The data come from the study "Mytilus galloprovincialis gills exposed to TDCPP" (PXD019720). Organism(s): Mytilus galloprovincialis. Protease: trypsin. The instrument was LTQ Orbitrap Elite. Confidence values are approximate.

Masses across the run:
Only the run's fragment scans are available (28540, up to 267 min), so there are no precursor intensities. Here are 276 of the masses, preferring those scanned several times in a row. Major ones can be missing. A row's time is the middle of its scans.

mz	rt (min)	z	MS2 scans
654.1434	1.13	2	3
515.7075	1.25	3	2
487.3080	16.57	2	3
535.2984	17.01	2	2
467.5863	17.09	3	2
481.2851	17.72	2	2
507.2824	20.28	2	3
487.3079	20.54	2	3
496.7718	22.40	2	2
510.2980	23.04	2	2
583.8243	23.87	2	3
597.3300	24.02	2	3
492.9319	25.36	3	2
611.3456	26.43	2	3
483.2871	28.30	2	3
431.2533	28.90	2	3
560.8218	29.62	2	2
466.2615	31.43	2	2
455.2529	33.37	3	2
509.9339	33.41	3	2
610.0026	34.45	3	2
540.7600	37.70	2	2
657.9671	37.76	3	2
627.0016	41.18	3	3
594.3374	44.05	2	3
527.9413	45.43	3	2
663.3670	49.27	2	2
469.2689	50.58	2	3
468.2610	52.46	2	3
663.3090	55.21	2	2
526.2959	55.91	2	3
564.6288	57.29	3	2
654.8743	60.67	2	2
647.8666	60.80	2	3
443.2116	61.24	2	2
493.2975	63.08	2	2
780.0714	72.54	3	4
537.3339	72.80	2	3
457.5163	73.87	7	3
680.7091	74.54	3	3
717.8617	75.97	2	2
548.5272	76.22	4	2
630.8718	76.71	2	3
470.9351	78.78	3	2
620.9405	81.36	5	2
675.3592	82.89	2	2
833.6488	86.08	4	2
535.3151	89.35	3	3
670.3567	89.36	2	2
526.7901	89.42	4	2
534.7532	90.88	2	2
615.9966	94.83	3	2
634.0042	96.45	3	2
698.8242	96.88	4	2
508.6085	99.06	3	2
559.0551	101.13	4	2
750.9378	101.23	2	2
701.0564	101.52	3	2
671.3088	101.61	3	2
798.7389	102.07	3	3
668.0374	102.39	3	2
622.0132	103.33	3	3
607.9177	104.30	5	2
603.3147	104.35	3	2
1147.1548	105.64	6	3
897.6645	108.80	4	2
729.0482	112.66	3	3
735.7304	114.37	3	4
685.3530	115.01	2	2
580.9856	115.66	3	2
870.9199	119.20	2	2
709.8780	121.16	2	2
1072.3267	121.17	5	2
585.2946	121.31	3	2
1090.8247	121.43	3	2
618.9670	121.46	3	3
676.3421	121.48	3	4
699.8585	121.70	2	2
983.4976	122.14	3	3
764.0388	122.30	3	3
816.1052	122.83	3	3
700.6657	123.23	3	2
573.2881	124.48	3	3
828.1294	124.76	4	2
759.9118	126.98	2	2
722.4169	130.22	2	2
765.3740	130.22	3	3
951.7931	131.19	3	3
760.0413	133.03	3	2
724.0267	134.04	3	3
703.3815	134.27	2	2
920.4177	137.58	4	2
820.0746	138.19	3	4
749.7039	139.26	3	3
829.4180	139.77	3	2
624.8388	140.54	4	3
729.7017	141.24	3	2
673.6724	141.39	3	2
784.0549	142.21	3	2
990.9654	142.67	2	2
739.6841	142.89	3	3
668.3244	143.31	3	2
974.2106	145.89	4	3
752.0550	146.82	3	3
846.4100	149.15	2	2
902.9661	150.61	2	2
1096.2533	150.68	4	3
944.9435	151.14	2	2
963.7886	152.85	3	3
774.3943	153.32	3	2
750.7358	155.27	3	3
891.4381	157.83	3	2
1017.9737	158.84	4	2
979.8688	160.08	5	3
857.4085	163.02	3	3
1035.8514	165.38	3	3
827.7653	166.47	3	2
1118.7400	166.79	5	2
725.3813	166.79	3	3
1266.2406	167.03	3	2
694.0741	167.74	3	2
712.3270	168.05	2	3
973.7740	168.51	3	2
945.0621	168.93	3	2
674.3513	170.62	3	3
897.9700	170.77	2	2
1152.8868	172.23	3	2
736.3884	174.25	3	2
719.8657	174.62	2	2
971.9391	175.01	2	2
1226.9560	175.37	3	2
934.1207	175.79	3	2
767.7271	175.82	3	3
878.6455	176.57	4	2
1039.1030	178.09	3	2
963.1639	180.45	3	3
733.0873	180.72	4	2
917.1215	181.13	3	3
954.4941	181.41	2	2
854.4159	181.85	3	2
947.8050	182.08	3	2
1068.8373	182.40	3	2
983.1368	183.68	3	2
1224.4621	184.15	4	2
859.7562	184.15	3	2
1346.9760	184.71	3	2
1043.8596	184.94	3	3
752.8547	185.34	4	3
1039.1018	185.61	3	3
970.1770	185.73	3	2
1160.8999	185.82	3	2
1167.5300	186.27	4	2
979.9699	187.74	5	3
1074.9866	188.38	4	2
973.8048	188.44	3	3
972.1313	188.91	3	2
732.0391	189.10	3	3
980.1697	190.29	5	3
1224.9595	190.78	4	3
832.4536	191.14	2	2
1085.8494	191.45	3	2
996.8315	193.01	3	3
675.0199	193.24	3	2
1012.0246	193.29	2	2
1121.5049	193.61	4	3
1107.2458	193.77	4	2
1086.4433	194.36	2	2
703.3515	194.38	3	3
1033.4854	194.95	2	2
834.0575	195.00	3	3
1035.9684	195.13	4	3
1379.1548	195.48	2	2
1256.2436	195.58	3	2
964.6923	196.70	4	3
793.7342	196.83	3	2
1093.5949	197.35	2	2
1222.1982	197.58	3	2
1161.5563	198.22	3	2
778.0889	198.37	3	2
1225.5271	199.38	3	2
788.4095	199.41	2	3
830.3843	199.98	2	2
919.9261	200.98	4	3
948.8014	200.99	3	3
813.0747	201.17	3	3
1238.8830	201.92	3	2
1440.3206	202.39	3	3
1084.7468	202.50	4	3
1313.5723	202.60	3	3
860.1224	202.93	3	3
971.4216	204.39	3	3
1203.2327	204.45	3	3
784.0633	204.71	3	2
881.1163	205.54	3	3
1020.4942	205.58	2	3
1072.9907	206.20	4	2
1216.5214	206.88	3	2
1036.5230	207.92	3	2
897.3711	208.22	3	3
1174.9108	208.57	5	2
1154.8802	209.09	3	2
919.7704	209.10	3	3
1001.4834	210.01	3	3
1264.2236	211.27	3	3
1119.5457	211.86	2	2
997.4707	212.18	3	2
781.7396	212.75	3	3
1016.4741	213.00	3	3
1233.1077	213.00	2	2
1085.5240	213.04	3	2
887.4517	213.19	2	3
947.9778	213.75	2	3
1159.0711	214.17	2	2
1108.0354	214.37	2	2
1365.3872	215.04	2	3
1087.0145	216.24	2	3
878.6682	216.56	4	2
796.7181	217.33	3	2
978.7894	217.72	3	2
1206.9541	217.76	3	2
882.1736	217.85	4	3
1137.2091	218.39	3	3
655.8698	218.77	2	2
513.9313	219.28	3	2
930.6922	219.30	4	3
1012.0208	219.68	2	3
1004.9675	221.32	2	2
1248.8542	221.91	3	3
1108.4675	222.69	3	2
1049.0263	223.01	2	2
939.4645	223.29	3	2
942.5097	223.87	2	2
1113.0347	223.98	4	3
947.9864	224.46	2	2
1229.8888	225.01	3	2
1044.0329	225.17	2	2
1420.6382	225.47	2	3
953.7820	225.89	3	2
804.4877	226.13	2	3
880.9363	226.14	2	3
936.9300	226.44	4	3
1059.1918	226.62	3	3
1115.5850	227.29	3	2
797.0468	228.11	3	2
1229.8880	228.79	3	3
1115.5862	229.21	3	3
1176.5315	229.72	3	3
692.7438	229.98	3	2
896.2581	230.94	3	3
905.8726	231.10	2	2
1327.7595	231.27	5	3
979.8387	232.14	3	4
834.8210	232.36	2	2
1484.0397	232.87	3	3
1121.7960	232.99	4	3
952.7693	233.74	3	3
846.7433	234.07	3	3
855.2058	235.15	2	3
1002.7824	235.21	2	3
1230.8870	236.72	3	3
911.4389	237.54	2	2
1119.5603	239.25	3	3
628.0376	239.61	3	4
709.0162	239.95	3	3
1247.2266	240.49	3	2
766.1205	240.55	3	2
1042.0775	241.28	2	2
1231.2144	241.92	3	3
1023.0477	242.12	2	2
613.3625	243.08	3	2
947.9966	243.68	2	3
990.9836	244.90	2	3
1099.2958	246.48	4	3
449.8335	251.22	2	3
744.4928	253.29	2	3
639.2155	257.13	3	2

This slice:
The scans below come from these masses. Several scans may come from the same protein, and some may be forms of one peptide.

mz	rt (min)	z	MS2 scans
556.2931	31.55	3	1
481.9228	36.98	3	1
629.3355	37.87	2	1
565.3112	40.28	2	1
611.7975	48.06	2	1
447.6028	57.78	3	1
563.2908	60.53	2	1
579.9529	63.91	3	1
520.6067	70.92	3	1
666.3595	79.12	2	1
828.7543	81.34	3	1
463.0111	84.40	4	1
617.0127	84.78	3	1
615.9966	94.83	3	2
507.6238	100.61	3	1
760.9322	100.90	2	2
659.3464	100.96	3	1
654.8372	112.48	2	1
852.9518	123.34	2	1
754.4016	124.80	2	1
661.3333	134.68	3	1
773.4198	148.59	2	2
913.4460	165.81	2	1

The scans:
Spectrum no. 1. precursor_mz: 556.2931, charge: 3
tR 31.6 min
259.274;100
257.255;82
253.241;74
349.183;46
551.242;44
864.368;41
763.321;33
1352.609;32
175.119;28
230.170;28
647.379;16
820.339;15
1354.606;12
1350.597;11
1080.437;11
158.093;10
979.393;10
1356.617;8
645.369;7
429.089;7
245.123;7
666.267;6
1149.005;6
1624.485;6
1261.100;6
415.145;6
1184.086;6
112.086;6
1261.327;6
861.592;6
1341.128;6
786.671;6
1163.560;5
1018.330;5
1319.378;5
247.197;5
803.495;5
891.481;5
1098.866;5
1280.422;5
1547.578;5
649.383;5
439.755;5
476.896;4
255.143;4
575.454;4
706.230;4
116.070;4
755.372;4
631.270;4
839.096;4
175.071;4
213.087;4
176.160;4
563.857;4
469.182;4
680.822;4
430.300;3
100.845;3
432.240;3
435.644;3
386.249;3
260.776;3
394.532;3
Peak labels: 112.086: imm. R-NH3 | 158.093: y(1)-NH3 | 175.119: y(1) | 230.170: intact tag | 245.123: y(2)-NH3 | 349.183: y(3) | 415.145: int(PDSD) | 551.242: y(5) | 666.267: y(6) | 763.321: y(7) | 803.495: b(3) | 864.368: y(8) | 979.393: y(9) | 1080.437: y(10)
Proposed peptide: (+229.16)-K(+229.16)TDTPDSDSSR
Conf.: 0.99

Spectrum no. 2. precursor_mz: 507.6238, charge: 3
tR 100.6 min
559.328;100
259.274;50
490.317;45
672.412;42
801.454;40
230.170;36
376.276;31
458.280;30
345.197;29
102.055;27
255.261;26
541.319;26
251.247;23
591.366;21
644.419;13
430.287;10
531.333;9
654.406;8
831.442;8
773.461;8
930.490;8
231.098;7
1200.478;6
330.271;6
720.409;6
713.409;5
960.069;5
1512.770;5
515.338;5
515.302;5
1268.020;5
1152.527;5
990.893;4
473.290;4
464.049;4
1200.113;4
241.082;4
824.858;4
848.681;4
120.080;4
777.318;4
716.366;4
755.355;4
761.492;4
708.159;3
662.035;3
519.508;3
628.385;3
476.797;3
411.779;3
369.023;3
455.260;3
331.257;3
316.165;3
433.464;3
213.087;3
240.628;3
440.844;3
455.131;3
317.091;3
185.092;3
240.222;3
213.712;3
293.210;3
Peak labels: 102.055: imm. E | 213.087: int(ET-H2O) | 230.170: intact tag | 231.098: int(ET) | 345.197: b(1) | 376.276: y(1) | 430.287: a(2) | 458.280: b(2) | 473.290: y(2)-NH3 | 490.317: y(2) | 531.333: a(3) | 541.319: b(3)-H2O | 559.328: b(3) | 591.366: y(3) | 644.419: a(4) | 654.406: b(4)-H2O | 672.412: b(4) | 720.409: y(4) | 773.461: a(5) | 801.454: b(5) | 831.442: y(5)-H2O | 930.490: b(6)
Proposed peptide: (+229.16)-DLTIEETNK(+229.16)
Conf.: 0.99

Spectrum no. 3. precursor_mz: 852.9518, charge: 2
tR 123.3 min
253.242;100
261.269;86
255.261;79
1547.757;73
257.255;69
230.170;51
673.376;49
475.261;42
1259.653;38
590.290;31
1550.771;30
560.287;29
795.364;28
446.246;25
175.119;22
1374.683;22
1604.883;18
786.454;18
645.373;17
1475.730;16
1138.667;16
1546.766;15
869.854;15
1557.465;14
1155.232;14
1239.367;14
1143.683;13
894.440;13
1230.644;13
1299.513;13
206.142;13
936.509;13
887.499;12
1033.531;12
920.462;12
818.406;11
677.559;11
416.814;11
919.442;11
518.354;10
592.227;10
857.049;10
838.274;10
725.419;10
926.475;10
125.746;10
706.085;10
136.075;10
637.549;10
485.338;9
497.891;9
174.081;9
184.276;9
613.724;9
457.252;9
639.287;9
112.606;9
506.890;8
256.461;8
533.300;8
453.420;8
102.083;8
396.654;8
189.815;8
Peak labels: 175.119: y(1) | 230.170: intact tag | 446.246: b(2) | 457.252: y(4)-H2O | 475.261: y(4) | 560.287: b(3) | 590.290: y(5) | 645.373: a(4) | 673.376: b(4) | 786.454: b(5) | 818.406: y(7) | 887.499: b(6) | 919.442: y(8) | 1230.644: b(9) | 1259.653: y(11) | 1374.683: y(12)
Proposed peptide: (+229.16)-TDNILTLDDQATR
Conf.: 0.99

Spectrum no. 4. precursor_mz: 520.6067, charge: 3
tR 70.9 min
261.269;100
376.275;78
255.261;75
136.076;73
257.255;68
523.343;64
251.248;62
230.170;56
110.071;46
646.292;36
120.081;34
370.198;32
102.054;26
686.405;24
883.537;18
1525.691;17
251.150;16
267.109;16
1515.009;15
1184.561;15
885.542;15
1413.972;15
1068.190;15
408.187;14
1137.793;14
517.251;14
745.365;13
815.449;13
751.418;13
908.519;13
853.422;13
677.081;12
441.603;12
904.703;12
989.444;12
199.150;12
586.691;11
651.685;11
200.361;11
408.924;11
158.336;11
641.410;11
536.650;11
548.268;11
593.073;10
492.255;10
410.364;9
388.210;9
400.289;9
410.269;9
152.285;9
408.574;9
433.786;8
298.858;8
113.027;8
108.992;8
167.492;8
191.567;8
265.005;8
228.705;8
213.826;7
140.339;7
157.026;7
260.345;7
Peak labels: 102.054: imm. E | 110.071: imm. H | 120.081: imm. F | 136.076: imm. Y | 230.170: intact tag | 251.150: b(2) | 370.198: b(3)-H2O | 376.275: y(1) | 388.210: b(3) | 517.251: b(4) | 523.343: y(2) | 646.292: b(5) | 686.405: y(3) | 745.365: b(6) | 815.449: y(4)
Proposed peptide: HLHEEVEYFK(+229.16)
Conf.: 0.99

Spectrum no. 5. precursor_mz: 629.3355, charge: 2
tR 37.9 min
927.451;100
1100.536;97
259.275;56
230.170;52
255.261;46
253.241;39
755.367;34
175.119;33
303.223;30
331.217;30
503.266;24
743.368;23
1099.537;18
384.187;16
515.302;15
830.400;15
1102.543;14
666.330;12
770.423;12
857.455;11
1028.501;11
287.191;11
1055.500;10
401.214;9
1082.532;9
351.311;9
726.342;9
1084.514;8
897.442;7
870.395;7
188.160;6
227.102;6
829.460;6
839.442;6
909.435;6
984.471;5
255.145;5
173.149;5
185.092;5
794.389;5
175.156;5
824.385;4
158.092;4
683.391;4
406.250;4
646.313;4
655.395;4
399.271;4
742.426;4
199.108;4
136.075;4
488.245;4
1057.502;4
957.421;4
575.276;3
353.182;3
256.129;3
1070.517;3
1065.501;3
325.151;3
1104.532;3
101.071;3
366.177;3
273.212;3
Peak labels: 158.092: y(1)-NH3 | 175.119: y(1) | 230.170: intact tag | 256.129: int(SPA) | 303.223: a(1) | 331.217: b(1) | 353.182: int(PSPA) | 384.187: y(3)-NH3 | 401.214: y(3) | 488.245: y(4) | 515.302: b(3) | 575.276: y(5) | 646.313: y(6) | 655.395: a(5) | 683.391: b(5) | 726.342: y(7)-NH3 | 742.426: a(6) | 743.368: y(7) | 770.423: b(6) | 829.460: a(7) | 830.400: y(8) | 839.442: b(7)-H2O | 857.455: b(7) | 909.435: y(9)-H2O | 927.451: y(9)
Proposed peptide: (+229.16)-TPSPASSPER
Conf.: 0.99

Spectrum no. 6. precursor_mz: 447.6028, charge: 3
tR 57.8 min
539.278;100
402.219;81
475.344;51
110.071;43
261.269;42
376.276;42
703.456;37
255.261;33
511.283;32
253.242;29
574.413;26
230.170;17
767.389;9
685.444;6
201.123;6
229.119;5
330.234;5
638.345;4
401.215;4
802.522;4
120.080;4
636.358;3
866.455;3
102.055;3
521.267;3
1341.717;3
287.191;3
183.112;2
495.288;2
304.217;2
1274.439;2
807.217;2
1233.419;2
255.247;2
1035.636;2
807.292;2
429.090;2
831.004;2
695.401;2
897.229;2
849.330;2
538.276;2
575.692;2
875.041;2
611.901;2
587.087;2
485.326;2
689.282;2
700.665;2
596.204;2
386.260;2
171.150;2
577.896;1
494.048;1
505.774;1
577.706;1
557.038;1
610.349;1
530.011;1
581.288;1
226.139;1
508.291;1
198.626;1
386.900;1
Peak labels: 102.055: imm. E | 110.071: imm. H | 201.123: int(VE-CO) | 229.119: int(VE) | 230.170: intact tag | 287.191: b(1) | 376.276: y(1) | 402.219: b(2) | 475.344: y(2) | 511.283: a(3) | 521.267: b(3)-H2O | 539.278: b(3) | 574.413: y(3) | 610.349: a(4) | 638.345: b(4) | 685.444: y(4)-H2O | 703.456: y(4) | 767.389: b(5) | 802.522: y(5) | 866.455: b(6)
Proposed peptide: (+229.16)-GDHVEVVK(+229.16)
Conf.: 0.99

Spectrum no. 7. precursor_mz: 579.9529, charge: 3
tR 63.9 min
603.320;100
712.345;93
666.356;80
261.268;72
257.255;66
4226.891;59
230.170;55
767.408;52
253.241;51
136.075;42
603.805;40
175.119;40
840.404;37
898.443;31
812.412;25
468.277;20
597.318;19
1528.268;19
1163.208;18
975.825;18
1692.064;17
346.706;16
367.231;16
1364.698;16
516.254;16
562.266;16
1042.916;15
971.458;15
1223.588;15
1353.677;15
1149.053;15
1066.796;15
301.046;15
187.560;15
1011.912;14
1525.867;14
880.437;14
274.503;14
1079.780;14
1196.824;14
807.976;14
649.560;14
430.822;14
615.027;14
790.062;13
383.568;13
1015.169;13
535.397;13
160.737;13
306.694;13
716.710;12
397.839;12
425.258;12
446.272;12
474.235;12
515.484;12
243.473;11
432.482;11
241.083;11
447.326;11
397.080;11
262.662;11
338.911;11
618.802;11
Peak labels: 136.075: imm. Y | 175.119: y(1) | 230.170: intact tag | 367.231: b(1) | 446.272: y(4) | 468.277: b(2) | 562.266: y(10)-H2O^2 | 597.318: b(3) | 666.356: y(6) | 712.345: b(4) | 767.408: y(7) | 812.412: a(5) | 840.404: b(5) | 880.437: y(8)-H2O | 898.443: y(8)
Proposed peptide: (+229.16)-HTEDQMTGYVATR
Conf.: 0.99

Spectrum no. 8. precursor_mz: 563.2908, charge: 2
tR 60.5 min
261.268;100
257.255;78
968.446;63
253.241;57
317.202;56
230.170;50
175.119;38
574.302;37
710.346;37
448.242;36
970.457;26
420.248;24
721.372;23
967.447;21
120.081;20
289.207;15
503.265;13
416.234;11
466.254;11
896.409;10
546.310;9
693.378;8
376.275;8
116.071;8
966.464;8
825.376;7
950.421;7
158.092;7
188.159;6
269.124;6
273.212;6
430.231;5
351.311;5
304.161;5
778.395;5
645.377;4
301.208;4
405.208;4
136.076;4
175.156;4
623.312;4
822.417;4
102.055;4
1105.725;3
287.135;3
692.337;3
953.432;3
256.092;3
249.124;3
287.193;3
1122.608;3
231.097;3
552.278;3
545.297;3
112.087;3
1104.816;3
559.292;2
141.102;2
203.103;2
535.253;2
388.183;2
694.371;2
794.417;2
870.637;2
Peak labels: 102.055: imm. E | 112.087: imm. R-NH3 | 120.081: imm. F | 158.092: y(1)-NH3 | 175.119: y(1) | 230.170: intact tag | 273.212: a(1) | 287.135: y(2)-NH3 | 301.208: b(1) | 304.161: y(2) | 388.183: y(3)-NH3 | 405.208: y(3) | 416.234: b(2) | 503.265: b(3) | 535.253: y(4)-NH3 | 546.310: a(4) | 552.278: y(4) | 574.302: b(4) | 623.312: y(5) | 692.337: y(6)-H2O | 693.378: a(5) | 710.346: y(6) | 721.372: b(5) | 822.417: b(6) | 825.376: y(7)
Proposed peptide: (+229.16)-ADSAFTER
Conf.: 0.99

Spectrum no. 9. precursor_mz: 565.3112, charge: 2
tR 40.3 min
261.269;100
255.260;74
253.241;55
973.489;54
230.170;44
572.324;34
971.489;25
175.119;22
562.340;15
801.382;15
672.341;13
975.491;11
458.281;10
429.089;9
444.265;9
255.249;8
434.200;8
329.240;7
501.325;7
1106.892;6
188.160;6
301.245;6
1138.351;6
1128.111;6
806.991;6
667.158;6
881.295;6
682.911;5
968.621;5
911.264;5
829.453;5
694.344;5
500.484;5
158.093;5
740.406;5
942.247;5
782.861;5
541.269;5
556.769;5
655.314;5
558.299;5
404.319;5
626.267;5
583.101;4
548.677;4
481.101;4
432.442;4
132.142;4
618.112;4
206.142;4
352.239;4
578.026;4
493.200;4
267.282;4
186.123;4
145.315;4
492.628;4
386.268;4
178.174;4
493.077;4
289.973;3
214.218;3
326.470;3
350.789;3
Peak labels: 158.093: y(1)-NH3 | 175.119: y(1) | 230.170: intact tag | 301.245: a(1) | 329.240: b(1) | 458.281: b(2) | 541.269: y(5)-NH3 | 558.299: y(5) | 572.324: b(3) | 655.314: y(6)-NH3 | 672.341: y(6) | 740.406: b(5) | 801.382: y(7)
Proposed peptide: (+229.16)-VENPASQR
Conf.: 0.95

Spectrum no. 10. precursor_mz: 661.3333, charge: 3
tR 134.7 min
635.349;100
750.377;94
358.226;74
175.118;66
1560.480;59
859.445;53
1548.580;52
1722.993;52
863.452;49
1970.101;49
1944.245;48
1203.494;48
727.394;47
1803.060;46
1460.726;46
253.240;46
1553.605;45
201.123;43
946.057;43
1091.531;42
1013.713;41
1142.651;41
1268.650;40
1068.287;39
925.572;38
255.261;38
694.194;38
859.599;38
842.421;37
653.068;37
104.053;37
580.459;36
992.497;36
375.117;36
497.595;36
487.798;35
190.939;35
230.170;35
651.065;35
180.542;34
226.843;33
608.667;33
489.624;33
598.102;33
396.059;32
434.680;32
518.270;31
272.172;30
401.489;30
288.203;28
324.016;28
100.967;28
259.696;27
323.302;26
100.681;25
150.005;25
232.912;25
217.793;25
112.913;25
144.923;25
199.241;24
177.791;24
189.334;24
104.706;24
Peak labels: 104.053: imm. M | 175.118: y(1) | 230.170: intact tag | 288.203: y(2) | 375.117: int(SGDD) | 635.349: y(5) | 727.394: b(5)-NH3 | 750.377: y(6) | 842.421: b(6)-NH3 | 859.445: b(6) | 863.452: y(7) | 992.497: y(8)
Proposed peptide: (+229.16)-RVSGDDMEIDAFELR
Conf.: 0.98

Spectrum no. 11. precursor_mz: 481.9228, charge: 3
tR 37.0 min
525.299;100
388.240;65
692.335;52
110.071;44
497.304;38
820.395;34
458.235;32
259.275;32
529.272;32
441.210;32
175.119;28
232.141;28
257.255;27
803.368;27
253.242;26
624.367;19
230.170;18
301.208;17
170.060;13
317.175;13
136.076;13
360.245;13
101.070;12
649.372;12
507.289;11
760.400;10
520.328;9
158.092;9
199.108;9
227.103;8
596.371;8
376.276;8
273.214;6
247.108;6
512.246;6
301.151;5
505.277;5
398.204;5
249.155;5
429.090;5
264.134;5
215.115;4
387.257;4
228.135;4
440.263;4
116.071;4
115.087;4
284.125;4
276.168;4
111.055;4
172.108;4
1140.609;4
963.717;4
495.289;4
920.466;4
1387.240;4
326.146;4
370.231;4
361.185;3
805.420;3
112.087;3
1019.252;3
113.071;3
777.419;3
Peak labels: 101.070: imm. Q | 110.071: imm. H | 112.087: imm. R-NH3 | 136.076: imm. Y | 158.092: y(1)-NH3 | 175.119: y(1) | 199.108: int(PE-CO) | 215.115: y(2)-NH3 | 227.103: int(PE) | 228.135: int(VQ) | 230.170: intact tag | 232.141: y(2) | 273.214: a(1) | 284.125: int(PEG) | 301.208: b(1) | 360.245: a(2) | 361.185: y(3) | 370.231: b(2)-H2O | 388.240: b(2) | 441.210: y(4)-NH3 | 458.235: y(4) | 497.304: a(3) | 507.289: b(3)-H2O | 512.246: y(5)-NH3 | 525.299: b(3) | 529.272: y(5) | 596.371: a(4) | 624.367: b(4) | 692.335: y(6) | 803.368: y(7)-NH3 | 820.395: y(7)
Proposed peptide: (+229.16)-ASHVQYAPEGR
Conf.: 0.99

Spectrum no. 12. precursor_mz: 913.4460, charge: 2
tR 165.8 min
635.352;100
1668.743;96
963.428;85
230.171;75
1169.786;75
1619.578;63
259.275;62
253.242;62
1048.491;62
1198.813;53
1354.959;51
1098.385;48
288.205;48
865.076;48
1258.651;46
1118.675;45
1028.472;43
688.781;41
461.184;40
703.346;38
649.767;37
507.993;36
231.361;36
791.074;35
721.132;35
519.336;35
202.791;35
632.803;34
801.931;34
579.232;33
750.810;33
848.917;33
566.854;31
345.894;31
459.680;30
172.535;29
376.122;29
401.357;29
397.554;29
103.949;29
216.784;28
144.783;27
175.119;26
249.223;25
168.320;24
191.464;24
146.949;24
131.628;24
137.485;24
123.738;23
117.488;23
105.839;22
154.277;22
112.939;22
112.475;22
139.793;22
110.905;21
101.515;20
Against scan 10, the neutral mass is about 156.10 Da lighter. Shared peaks include that scan's y(1), y(2) and y(5). Moved by the same mass: that scan's b(6) to 703.346 (b(5) here).
Peak labels: 175.119: y(1) | 230.171: intact tag | 288.205: y(2) | 635.352: y(5) | 703.346: b(5) | 963.428: b(7)
Proposed peptide: (+229.16)-VSGDDMEIDAFELR
Conf.: 0.90

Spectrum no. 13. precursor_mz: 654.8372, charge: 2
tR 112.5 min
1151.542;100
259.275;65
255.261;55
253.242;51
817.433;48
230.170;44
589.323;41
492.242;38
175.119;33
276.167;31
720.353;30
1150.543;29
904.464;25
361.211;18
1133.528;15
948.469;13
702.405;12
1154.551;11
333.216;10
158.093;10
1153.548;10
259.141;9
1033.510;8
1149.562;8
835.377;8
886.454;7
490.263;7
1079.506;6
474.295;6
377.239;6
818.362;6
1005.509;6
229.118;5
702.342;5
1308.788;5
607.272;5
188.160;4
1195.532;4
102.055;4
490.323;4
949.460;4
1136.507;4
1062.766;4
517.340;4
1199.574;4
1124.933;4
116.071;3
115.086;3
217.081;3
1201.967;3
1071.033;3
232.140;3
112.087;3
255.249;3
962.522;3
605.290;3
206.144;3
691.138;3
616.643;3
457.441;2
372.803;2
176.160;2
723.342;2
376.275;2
Peak labels: 102.055: imm. E | 112.087: imm. R-NH3 | 158.093: y(1)-NH3 | 175.119: y(1) | 217.081: int(SE) | 229.118: int(LD) | 230.170: intact tag | 259.141: y(2)-NH3 | 276.167: y(2) | 333.216: a(1) | 361.211: b(1) | 474.295: b(2) | 492.242: y(4) | 589.323: b(3) | 607.272: y(5) | 702.342: y(6)-H2O | 702.405: b(4) | 720.353: y(6) | 817.433: b(5) | 835.377: y(7) | 886.454: b(6)-H2O | 904.464: b(6) | 948.469: y(8) | 1005.509: a(7) | 1033.510: b(7)
Proposed peptide: (+229.16)-MLDLDSETR
Conf.: 0.99

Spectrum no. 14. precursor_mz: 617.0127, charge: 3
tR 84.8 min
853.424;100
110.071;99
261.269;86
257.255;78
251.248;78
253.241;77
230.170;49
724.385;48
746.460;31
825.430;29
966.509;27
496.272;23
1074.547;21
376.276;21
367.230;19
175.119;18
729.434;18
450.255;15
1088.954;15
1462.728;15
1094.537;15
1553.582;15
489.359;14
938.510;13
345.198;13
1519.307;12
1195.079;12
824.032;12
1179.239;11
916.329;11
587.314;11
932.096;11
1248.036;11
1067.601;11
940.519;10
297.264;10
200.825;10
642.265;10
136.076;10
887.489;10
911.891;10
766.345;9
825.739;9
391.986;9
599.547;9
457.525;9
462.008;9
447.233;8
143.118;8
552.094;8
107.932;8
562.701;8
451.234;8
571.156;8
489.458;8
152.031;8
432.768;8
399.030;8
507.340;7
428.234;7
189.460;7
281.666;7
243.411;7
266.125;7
Peak labels: 110.071: imm. H | 230.170: intact tag | 367.230: b(1) | 376.276: y(1) | 489.359: y(2) | 496.272: b(2) | 724.385: b(4) | 729.434: y(4)-NH3 | 746.460: y(4) | 825.430: a(5) | 853.424: b(5) | 938.510: a(6) | 966.509: b(6)
Proposed peptide: (+229.16)-HEIDELHQEIK(+229.16)
Conf.: 0.99

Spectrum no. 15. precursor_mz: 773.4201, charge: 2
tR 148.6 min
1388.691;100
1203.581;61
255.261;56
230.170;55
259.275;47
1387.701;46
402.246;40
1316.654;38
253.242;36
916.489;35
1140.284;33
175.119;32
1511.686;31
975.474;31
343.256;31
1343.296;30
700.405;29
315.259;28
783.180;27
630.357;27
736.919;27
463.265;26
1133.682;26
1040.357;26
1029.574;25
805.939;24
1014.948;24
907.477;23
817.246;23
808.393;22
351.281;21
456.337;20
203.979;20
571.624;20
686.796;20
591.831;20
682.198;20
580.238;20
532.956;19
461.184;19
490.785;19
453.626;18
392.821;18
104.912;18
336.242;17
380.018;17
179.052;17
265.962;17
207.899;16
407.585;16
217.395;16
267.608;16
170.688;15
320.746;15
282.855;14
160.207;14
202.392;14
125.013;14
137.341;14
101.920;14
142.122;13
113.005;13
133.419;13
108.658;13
Peak labels: 175.119: y(1) | 230.170: intact tag | 315.259: a(1) | 343.256: b(1) | 402.246: y(3) | 456.337: b(2) | 630.357: y(5) | 700.405: b(4) | 916.489: b(6) | 975.474: y(8) | 1029.574: b(7) | 1203.581: y(10)
Proposed peptide: (+229.16)-ILDESELDNLR
Conf.: 0.99

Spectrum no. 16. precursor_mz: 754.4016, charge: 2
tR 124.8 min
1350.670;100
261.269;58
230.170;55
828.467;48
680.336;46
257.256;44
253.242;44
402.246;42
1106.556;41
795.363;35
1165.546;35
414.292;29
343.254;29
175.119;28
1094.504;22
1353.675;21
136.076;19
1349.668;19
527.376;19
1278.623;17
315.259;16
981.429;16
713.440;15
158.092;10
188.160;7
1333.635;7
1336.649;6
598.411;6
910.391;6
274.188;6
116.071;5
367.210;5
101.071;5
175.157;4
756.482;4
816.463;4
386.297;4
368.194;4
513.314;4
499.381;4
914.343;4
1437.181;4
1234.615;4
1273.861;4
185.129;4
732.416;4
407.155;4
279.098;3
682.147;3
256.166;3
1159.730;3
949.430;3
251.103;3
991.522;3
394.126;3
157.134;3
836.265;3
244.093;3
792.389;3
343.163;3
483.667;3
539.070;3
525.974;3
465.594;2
Peak labels: 101.071: imm. Q | 136.076: imm. Y | 157.134: int(AL-CO) | 158.092: y(1)-NH3 | 175.119: y(1) | 185.129: int(AL) | 230.170: intact tag | 244.093: int(DQ) | 251.103: int(DY-CO) | 256.166: int(ALA) | 274.188: y(2) | 279.098: int(DY) | 315.259: a(1) | 343.163: int(DQV) | 343.254: b(1) | 386.297: a(2) | 394.126: int(DDY) | 402.246: y(3) | 407.155: int(YDQ) | 414.292: b(2) | 499.381: a(3) | 527.376: b(3) | 598.411: b(4) | 680.336: y(5) | 713.440: b(5) | 795.363: y(6) | 828.467: b(6) | 910.391: y(7) | 981.429: y(8) | 991.522: b(7) | 1094.504: y(9) | 1106.556: b(8) | 1165.546: y(10) | 1234.615: b(9)
Proposed peptide: (+229.16)-LALADDYDQVR
Conf.: 0.99

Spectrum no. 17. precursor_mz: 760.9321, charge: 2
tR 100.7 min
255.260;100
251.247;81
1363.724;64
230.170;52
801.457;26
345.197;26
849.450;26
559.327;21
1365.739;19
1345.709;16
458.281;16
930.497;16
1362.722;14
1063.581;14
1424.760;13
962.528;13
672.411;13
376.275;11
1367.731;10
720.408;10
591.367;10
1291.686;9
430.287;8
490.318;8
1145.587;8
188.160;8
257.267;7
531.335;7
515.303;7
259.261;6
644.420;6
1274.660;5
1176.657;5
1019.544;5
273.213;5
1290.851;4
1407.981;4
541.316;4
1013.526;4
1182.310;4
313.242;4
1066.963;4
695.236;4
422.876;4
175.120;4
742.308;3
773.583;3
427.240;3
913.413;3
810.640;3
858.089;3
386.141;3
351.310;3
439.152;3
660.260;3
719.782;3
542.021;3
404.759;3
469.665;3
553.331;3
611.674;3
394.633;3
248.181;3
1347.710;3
Same neutral mass as scan 2, in a different charge state and at about the same time. Shared peaks include that scan's b(3), b(4), b(5), b(6), y(1), y(2), y(3) and y(4).
Peak labels: 230.170: intact tag | 345.197: b(1) | 376.275: y(1) | 430.287: a(2) | 458.281: b(2) | 490.318: y(2) | 531.335: a(3) | 541.316: b(3)-H2O | 559.327: b(3) | 591.367: y(3) | 644.420: a(4) | 672.411: b(4) | 720.408: y(4) | 801.457: b(5) | 849.450: y(5) | 930.497: b(6) | 962.528: y(6) | 1013.526: b(7)-H2O | 1063.581: y(7) | 1145.587: b(8) | 1176.657: y(8)
Proposed peptide: (+229.16)-DLTIEETNK(+229.16)
Conf.: 0.99

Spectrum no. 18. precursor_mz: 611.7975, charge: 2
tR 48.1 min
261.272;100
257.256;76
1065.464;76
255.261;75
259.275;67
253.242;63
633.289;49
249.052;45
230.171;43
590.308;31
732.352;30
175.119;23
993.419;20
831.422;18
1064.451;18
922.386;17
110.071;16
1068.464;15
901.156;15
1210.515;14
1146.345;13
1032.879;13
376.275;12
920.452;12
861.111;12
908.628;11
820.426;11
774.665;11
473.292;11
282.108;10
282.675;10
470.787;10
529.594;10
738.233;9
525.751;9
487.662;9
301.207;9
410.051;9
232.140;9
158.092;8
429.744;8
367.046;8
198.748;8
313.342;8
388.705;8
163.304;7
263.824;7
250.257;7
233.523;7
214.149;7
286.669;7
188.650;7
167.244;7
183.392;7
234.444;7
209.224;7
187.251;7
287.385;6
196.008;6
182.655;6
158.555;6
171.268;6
Peak labels: 158.092: y(1)-NH3 | 175.119: y(1) | 230.171: intact tag | 232.140: y(2) | 301.207: b(1) | 590.308: y(5) | 633.289: b(4) | 732.352: b(5) | 831.422: b(6) | 922.386: y(8)
Proposed peptide: (+229.16)-AC(+57.02)GDVVC(+57.02)GR
Conf.: 0.99

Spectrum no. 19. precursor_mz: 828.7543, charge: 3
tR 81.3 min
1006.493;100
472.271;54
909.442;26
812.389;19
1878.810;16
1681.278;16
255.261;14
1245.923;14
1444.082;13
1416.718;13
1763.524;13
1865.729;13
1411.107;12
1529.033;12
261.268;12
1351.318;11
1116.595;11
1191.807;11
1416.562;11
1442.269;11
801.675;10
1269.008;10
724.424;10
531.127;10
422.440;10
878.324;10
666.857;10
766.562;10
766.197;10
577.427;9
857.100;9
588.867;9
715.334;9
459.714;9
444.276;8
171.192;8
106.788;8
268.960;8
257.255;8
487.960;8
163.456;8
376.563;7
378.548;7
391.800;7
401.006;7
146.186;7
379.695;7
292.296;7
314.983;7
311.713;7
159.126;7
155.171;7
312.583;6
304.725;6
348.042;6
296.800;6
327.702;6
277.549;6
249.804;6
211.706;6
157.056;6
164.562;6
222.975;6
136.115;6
Peak labels: 444.276: a(2) | 472.271: b(2) | 715.334: y(6) | 812.389: y(7) | 909.442: y(8) | 1006.493: y(9) | 1116.595: b(8)
Proposed peptide: (+229.16)-NQPPPPQQYAQPPPPQEADR
Conf.: 0.90

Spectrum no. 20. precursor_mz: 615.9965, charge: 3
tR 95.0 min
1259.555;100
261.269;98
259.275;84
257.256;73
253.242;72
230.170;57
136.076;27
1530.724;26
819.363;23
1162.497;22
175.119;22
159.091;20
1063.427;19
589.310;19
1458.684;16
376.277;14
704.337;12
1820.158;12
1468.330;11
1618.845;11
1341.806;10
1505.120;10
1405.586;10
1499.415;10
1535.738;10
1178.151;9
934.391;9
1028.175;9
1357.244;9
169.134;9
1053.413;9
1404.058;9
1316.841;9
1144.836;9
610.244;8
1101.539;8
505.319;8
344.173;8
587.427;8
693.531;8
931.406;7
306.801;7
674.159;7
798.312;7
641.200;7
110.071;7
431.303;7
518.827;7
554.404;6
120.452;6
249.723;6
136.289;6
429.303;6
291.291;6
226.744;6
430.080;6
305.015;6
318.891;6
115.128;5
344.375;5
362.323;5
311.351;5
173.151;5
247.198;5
Peak labels: 159.091: imm. W | 175.119: y(1) | 230.170: intact tag | 344.173: y(2)-NH3 | 587.427: b(1) | 589.310: y(4) | 704.337: y(5) | 819.363: y(6) | 934.391: y(7) | 1063.427: y(8) | 1162.497: y(9) | 1259.555: y(10)
Proposed peptide: (+229.16)-K(+229.16)PVEDDDEVWR
Conf.: 0.99

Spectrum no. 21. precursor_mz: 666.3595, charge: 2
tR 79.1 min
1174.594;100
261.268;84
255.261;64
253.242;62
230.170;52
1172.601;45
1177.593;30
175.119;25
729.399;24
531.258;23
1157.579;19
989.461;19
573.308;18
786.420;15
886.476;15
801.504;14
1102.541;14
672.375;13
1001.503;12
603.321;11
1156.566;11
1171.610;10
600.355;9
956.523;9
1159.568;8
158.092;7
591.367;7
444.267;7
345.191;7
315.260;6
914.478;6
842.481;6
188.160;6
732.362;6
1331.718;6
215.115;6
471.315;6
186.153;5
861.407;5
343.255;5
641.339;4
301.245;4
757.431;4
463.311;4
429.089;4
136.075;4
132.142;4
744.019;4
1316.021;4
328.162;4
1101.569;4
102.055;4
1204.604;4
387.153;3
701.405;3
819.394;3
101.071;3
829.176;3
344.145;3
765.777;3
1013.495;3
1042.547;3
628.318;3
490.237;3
Peak labels: 101.071: imm. Q | 102.055: imm. E | 158.092: y(1)-NH3 | 175.119: y(1) | 215.115: y(2)-NH3 | 230.170: intact tag | 315.260: a(1) | 343.255: b(1) | 471.315: b(2) | 490.237: y(5) | 600.355: b(3) | 603.321: y(6) | 701.405: a(4) | 729.399: b(4) | 732.362: y(7) | 842.481: b(5) | 861.407: y(8) | 956.523: b(6) | 989.461: y(9) | 1331.718: prec
Proposed peptide: (+229.16)-LQEELNSGGR
Conf.: 0.99

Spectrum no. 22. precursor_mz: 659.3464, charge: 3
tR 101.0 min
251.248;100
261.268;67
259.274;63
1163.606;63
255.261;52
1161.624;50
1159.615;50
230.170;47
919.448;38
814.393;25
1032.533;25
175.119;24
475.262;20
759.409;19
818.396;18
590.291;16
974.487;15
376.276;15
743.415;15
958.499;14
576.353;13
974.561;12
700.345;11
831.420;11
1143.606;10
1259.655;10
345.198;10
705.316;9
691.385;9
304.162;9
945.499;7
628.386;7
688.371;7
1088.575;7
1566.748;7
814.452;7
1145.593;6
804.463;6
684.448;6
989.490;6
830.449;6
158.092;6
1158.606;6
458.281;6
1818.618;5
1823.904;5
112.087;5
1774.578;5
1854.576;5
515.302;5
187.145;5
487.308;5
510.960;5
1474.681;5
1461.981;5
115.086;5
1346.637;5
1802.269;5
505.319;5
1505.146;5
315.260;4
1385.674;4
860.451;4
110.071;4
Compared with scan 3, this peptide measures about 271.13 Da heavier. Recurring here: that scan's y(1), y(4), y(5), y(7), y(8) and y(11). Shifted by that mass: scan 3's b(3) to 831.420 (b(5) here).
Peak labels: 112.087: imm. R-NH3 | 158.092: y(1)-NH3 | 175.119: y(1) | 230.170: intact tag | 345.198: b(1) | 475.262: y(4) | 590.291: y(5) | 700.345: b(4)-NH3 | 705.316: y(6) | 814.393: b(5)-NH3 | 818.396: y(7) | 831.420: b(5) | 919.448: y(8) | 1032.533: y(9) | 1259.655: y(11)
Proposed peptide: (+229.16)-DRTDNILTLDDQATR
Conf.: 0.99

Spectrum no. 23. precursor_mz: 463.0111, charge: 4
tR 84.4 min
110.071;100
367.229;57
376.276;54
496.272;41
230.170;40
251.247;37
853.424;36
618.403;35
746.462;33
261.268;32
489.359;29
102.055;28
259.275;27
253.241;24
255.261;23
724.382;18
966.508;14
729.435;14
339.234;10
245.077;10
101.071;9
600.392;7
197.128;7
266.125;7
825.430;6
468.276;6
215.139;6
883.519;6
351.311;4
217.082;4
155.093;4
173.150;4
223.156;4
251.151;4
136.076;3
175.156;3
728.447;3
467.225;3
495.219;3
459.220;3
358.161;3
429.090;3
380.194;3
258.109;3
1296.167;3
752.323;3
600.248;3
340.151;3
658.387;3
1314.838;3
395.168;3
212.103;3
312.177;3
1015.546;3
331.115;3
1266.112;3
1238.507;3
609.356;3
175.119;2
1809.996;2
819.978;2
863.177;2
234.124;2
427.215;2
Same neutral mass as scan 14, at another charge and at about the same time. The peaks in common include that scan's b(1), b(2), b(4), b(5), b(6), y(1), y(2) and y(4).
Peak labels: 101.071: imm. Q | 102.055: imm. E | 110.071: imm. H | 217.082: int(DE-CO) | 223.156: int(LH-CO) | 230.170: intact tag | 245.077: int(DE) | 251.151: int(LH) | 258.109: int(QE) | 266.125: int(HQ) | 339.234: a(1) | 340.151: int(EID-H2O) | 358.161: int(EID) | 367.229: b(1) | 376.276: y(1) | 380.194: int(ELH) | 395.168: int(HQE) | 427.215: b(5)^2 | 468.276: a(2) | 489.359: y(2) | 495.219: int(DELH) | 496.272: b(2) | 600.392: y(3)-H2O | 609.356: b(3) | 618.403: y(3) | 724.382: b(4) | 728.447: y(4)-H2O | 729.435: y(4)-NH3 | 746.462: y(4) | 825.430: a(5) | 853.424: b(5) | 883.519: y(5) | 966.508: b(6)
Proposed peptide: (+229.16)-HEIDELHQEIK(+229.16)
Conf.: 0.99

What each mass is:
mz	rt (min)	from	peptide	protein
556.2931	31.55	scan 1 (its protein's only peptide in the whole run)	(+229.16)-K(+229.16)TDTPDSDSSR	3'(2'),5'-bisphosphate nucleotidase 1 (A0A8B6HIA5) (rests on one peptide)
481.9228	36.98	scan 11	(+229.16)-ASHVQYAPEGR	Uncharacterized protein (A0A8B6F6B7)
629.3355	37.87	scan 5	(+229.16)-TPSPASSPER	Antigen KI-67 (A0A8B6CXX8)
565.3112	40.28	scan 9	(+229.16)-VENPASQR	Uncharacterized protein (A0A8B6GXC9)
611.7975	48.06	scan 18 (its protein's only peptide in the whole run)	(+229.16)-AC(+57.02)GDVVC(+57.02)GR	FYVE, RhoGEF and PH domain containing 1 (A0A8B6EZ97) (rests on one peptide)
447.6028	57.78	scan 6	(+229.16)-GDHVEVVK(+229.16)	MgC1q6
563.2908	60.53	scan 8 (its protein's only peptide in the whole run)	(+229.16)-ADSAFTER	non-specific serine/threonine protein kinase (A0A8B6HD03) (rests on one peptide)
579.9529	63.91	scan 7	(+229.16)-HTEDQMTGYVATR	mitogen-activated protein kinase (V9P9M1)
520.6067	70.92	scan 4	HLHEEVEYFK(+229.16)	MgC1q6
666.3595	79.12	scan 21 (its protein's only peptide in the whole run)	(+229.16)-LQEELNSGGR	Upstream activation factor subunit UAF30 (A0A8B6DH22) (rests on one peptide)
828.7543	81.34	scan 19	(+229.16)-NQPPPPQQYAQPPPPQEADR	Uncharacterized protein (A0A8B6GXC9)
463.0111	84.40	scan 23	(+229.16)-HEIDELHQEIK(+229.16)	MgC1q6
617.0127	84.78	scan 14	(+229.16)-HEIDELHQEIK(+229.16)	MgC1q6
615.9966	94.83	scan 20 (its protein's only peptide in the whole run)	(+229.16)-K(+229.16)PVEDDDEVWR	BAT2 N-terminal domain-containing protein (A0A8B6FTL8) (rests on one peptide)
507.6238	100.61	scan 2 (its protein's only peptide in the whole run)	(+229.16)-DLTIEETNK(+229.16)	Tryptophan--tRNA ligase, cytoplasmic (A0A8B6CDT5) (rests on one peptide)
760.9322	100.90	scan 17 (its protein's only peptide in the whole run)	(+229.16)-DLTIEETNK(+229.16)	Tryptophan--tRNA ligase, cytoplasmic (A0A8B6CDT5) (rests on one peptide)
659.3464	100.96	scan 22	(+229.16)-DRTDNILTLDDQATR	B box-type domain-containing protein (A0A8B6GPE8)
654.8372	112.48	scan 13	(+229.16)-MLDLDSETR	mitogen-activated protein kinase (V9P9M1)
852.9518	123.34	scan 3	(+229.16)-TDNILTLDDQATR	B box-type domain-containing protein (A0A8B6GPE8)
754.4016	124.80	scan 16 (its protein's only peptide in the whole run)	(+229.16)-LALADDYDQVR	V-type proton ATPase subunit (A0A8B6G7D2) (rests on one peptide)
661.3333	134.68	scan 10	(+229.16)-RVSGDDMEIDAFELR	non-specific serine/threonine protein kinase (A0A8B6CMY8)
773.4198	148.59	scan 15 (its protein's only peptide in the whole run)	(+229.16)-ILDESELDNLR	Thioredoxin domain-containing protein (A0A8B6HM16) (rests on one peptide)
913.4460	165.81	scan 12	(+229.16)-VSGDDMEIDAFELR	non-specific serine/threonine protein kinase (A0A8B6CMY8)

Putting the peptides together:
- Scans 3 and 22: 2 peptides of B box-type domain-containing protein (MGAL_10B085314, A0A8B6GPE8). These scans cover residues 143-157 of its 315 residues.
- Scans 4, 6, 14 and 23: 3 peptides of Putative C1q domain containing protein MgC1q6 (MgC1q6, F0V443). These scans cover residues 79-99 and 201-208 of its 231 residues.
- Scans 7 and 13: 2 peptides of mitogen-activated protein kinase (V9P9M1). These scans cover residues 176-188 and 290-298 of its 353 residues.
- Scans 9 and 19: 2 peptides of Uncharacterized protein (MGAL_10B004626, A0A8B6GXC9). These scans cover residues 358-365 and 396-415 of its 479 residues.
- Scans 10 and 12: 2 peptides of non-specific serine/threonine protein kinase (MGAL_10B068449, A0A8B6CMY8). These scans cover residues 699-713 of its 799 residues.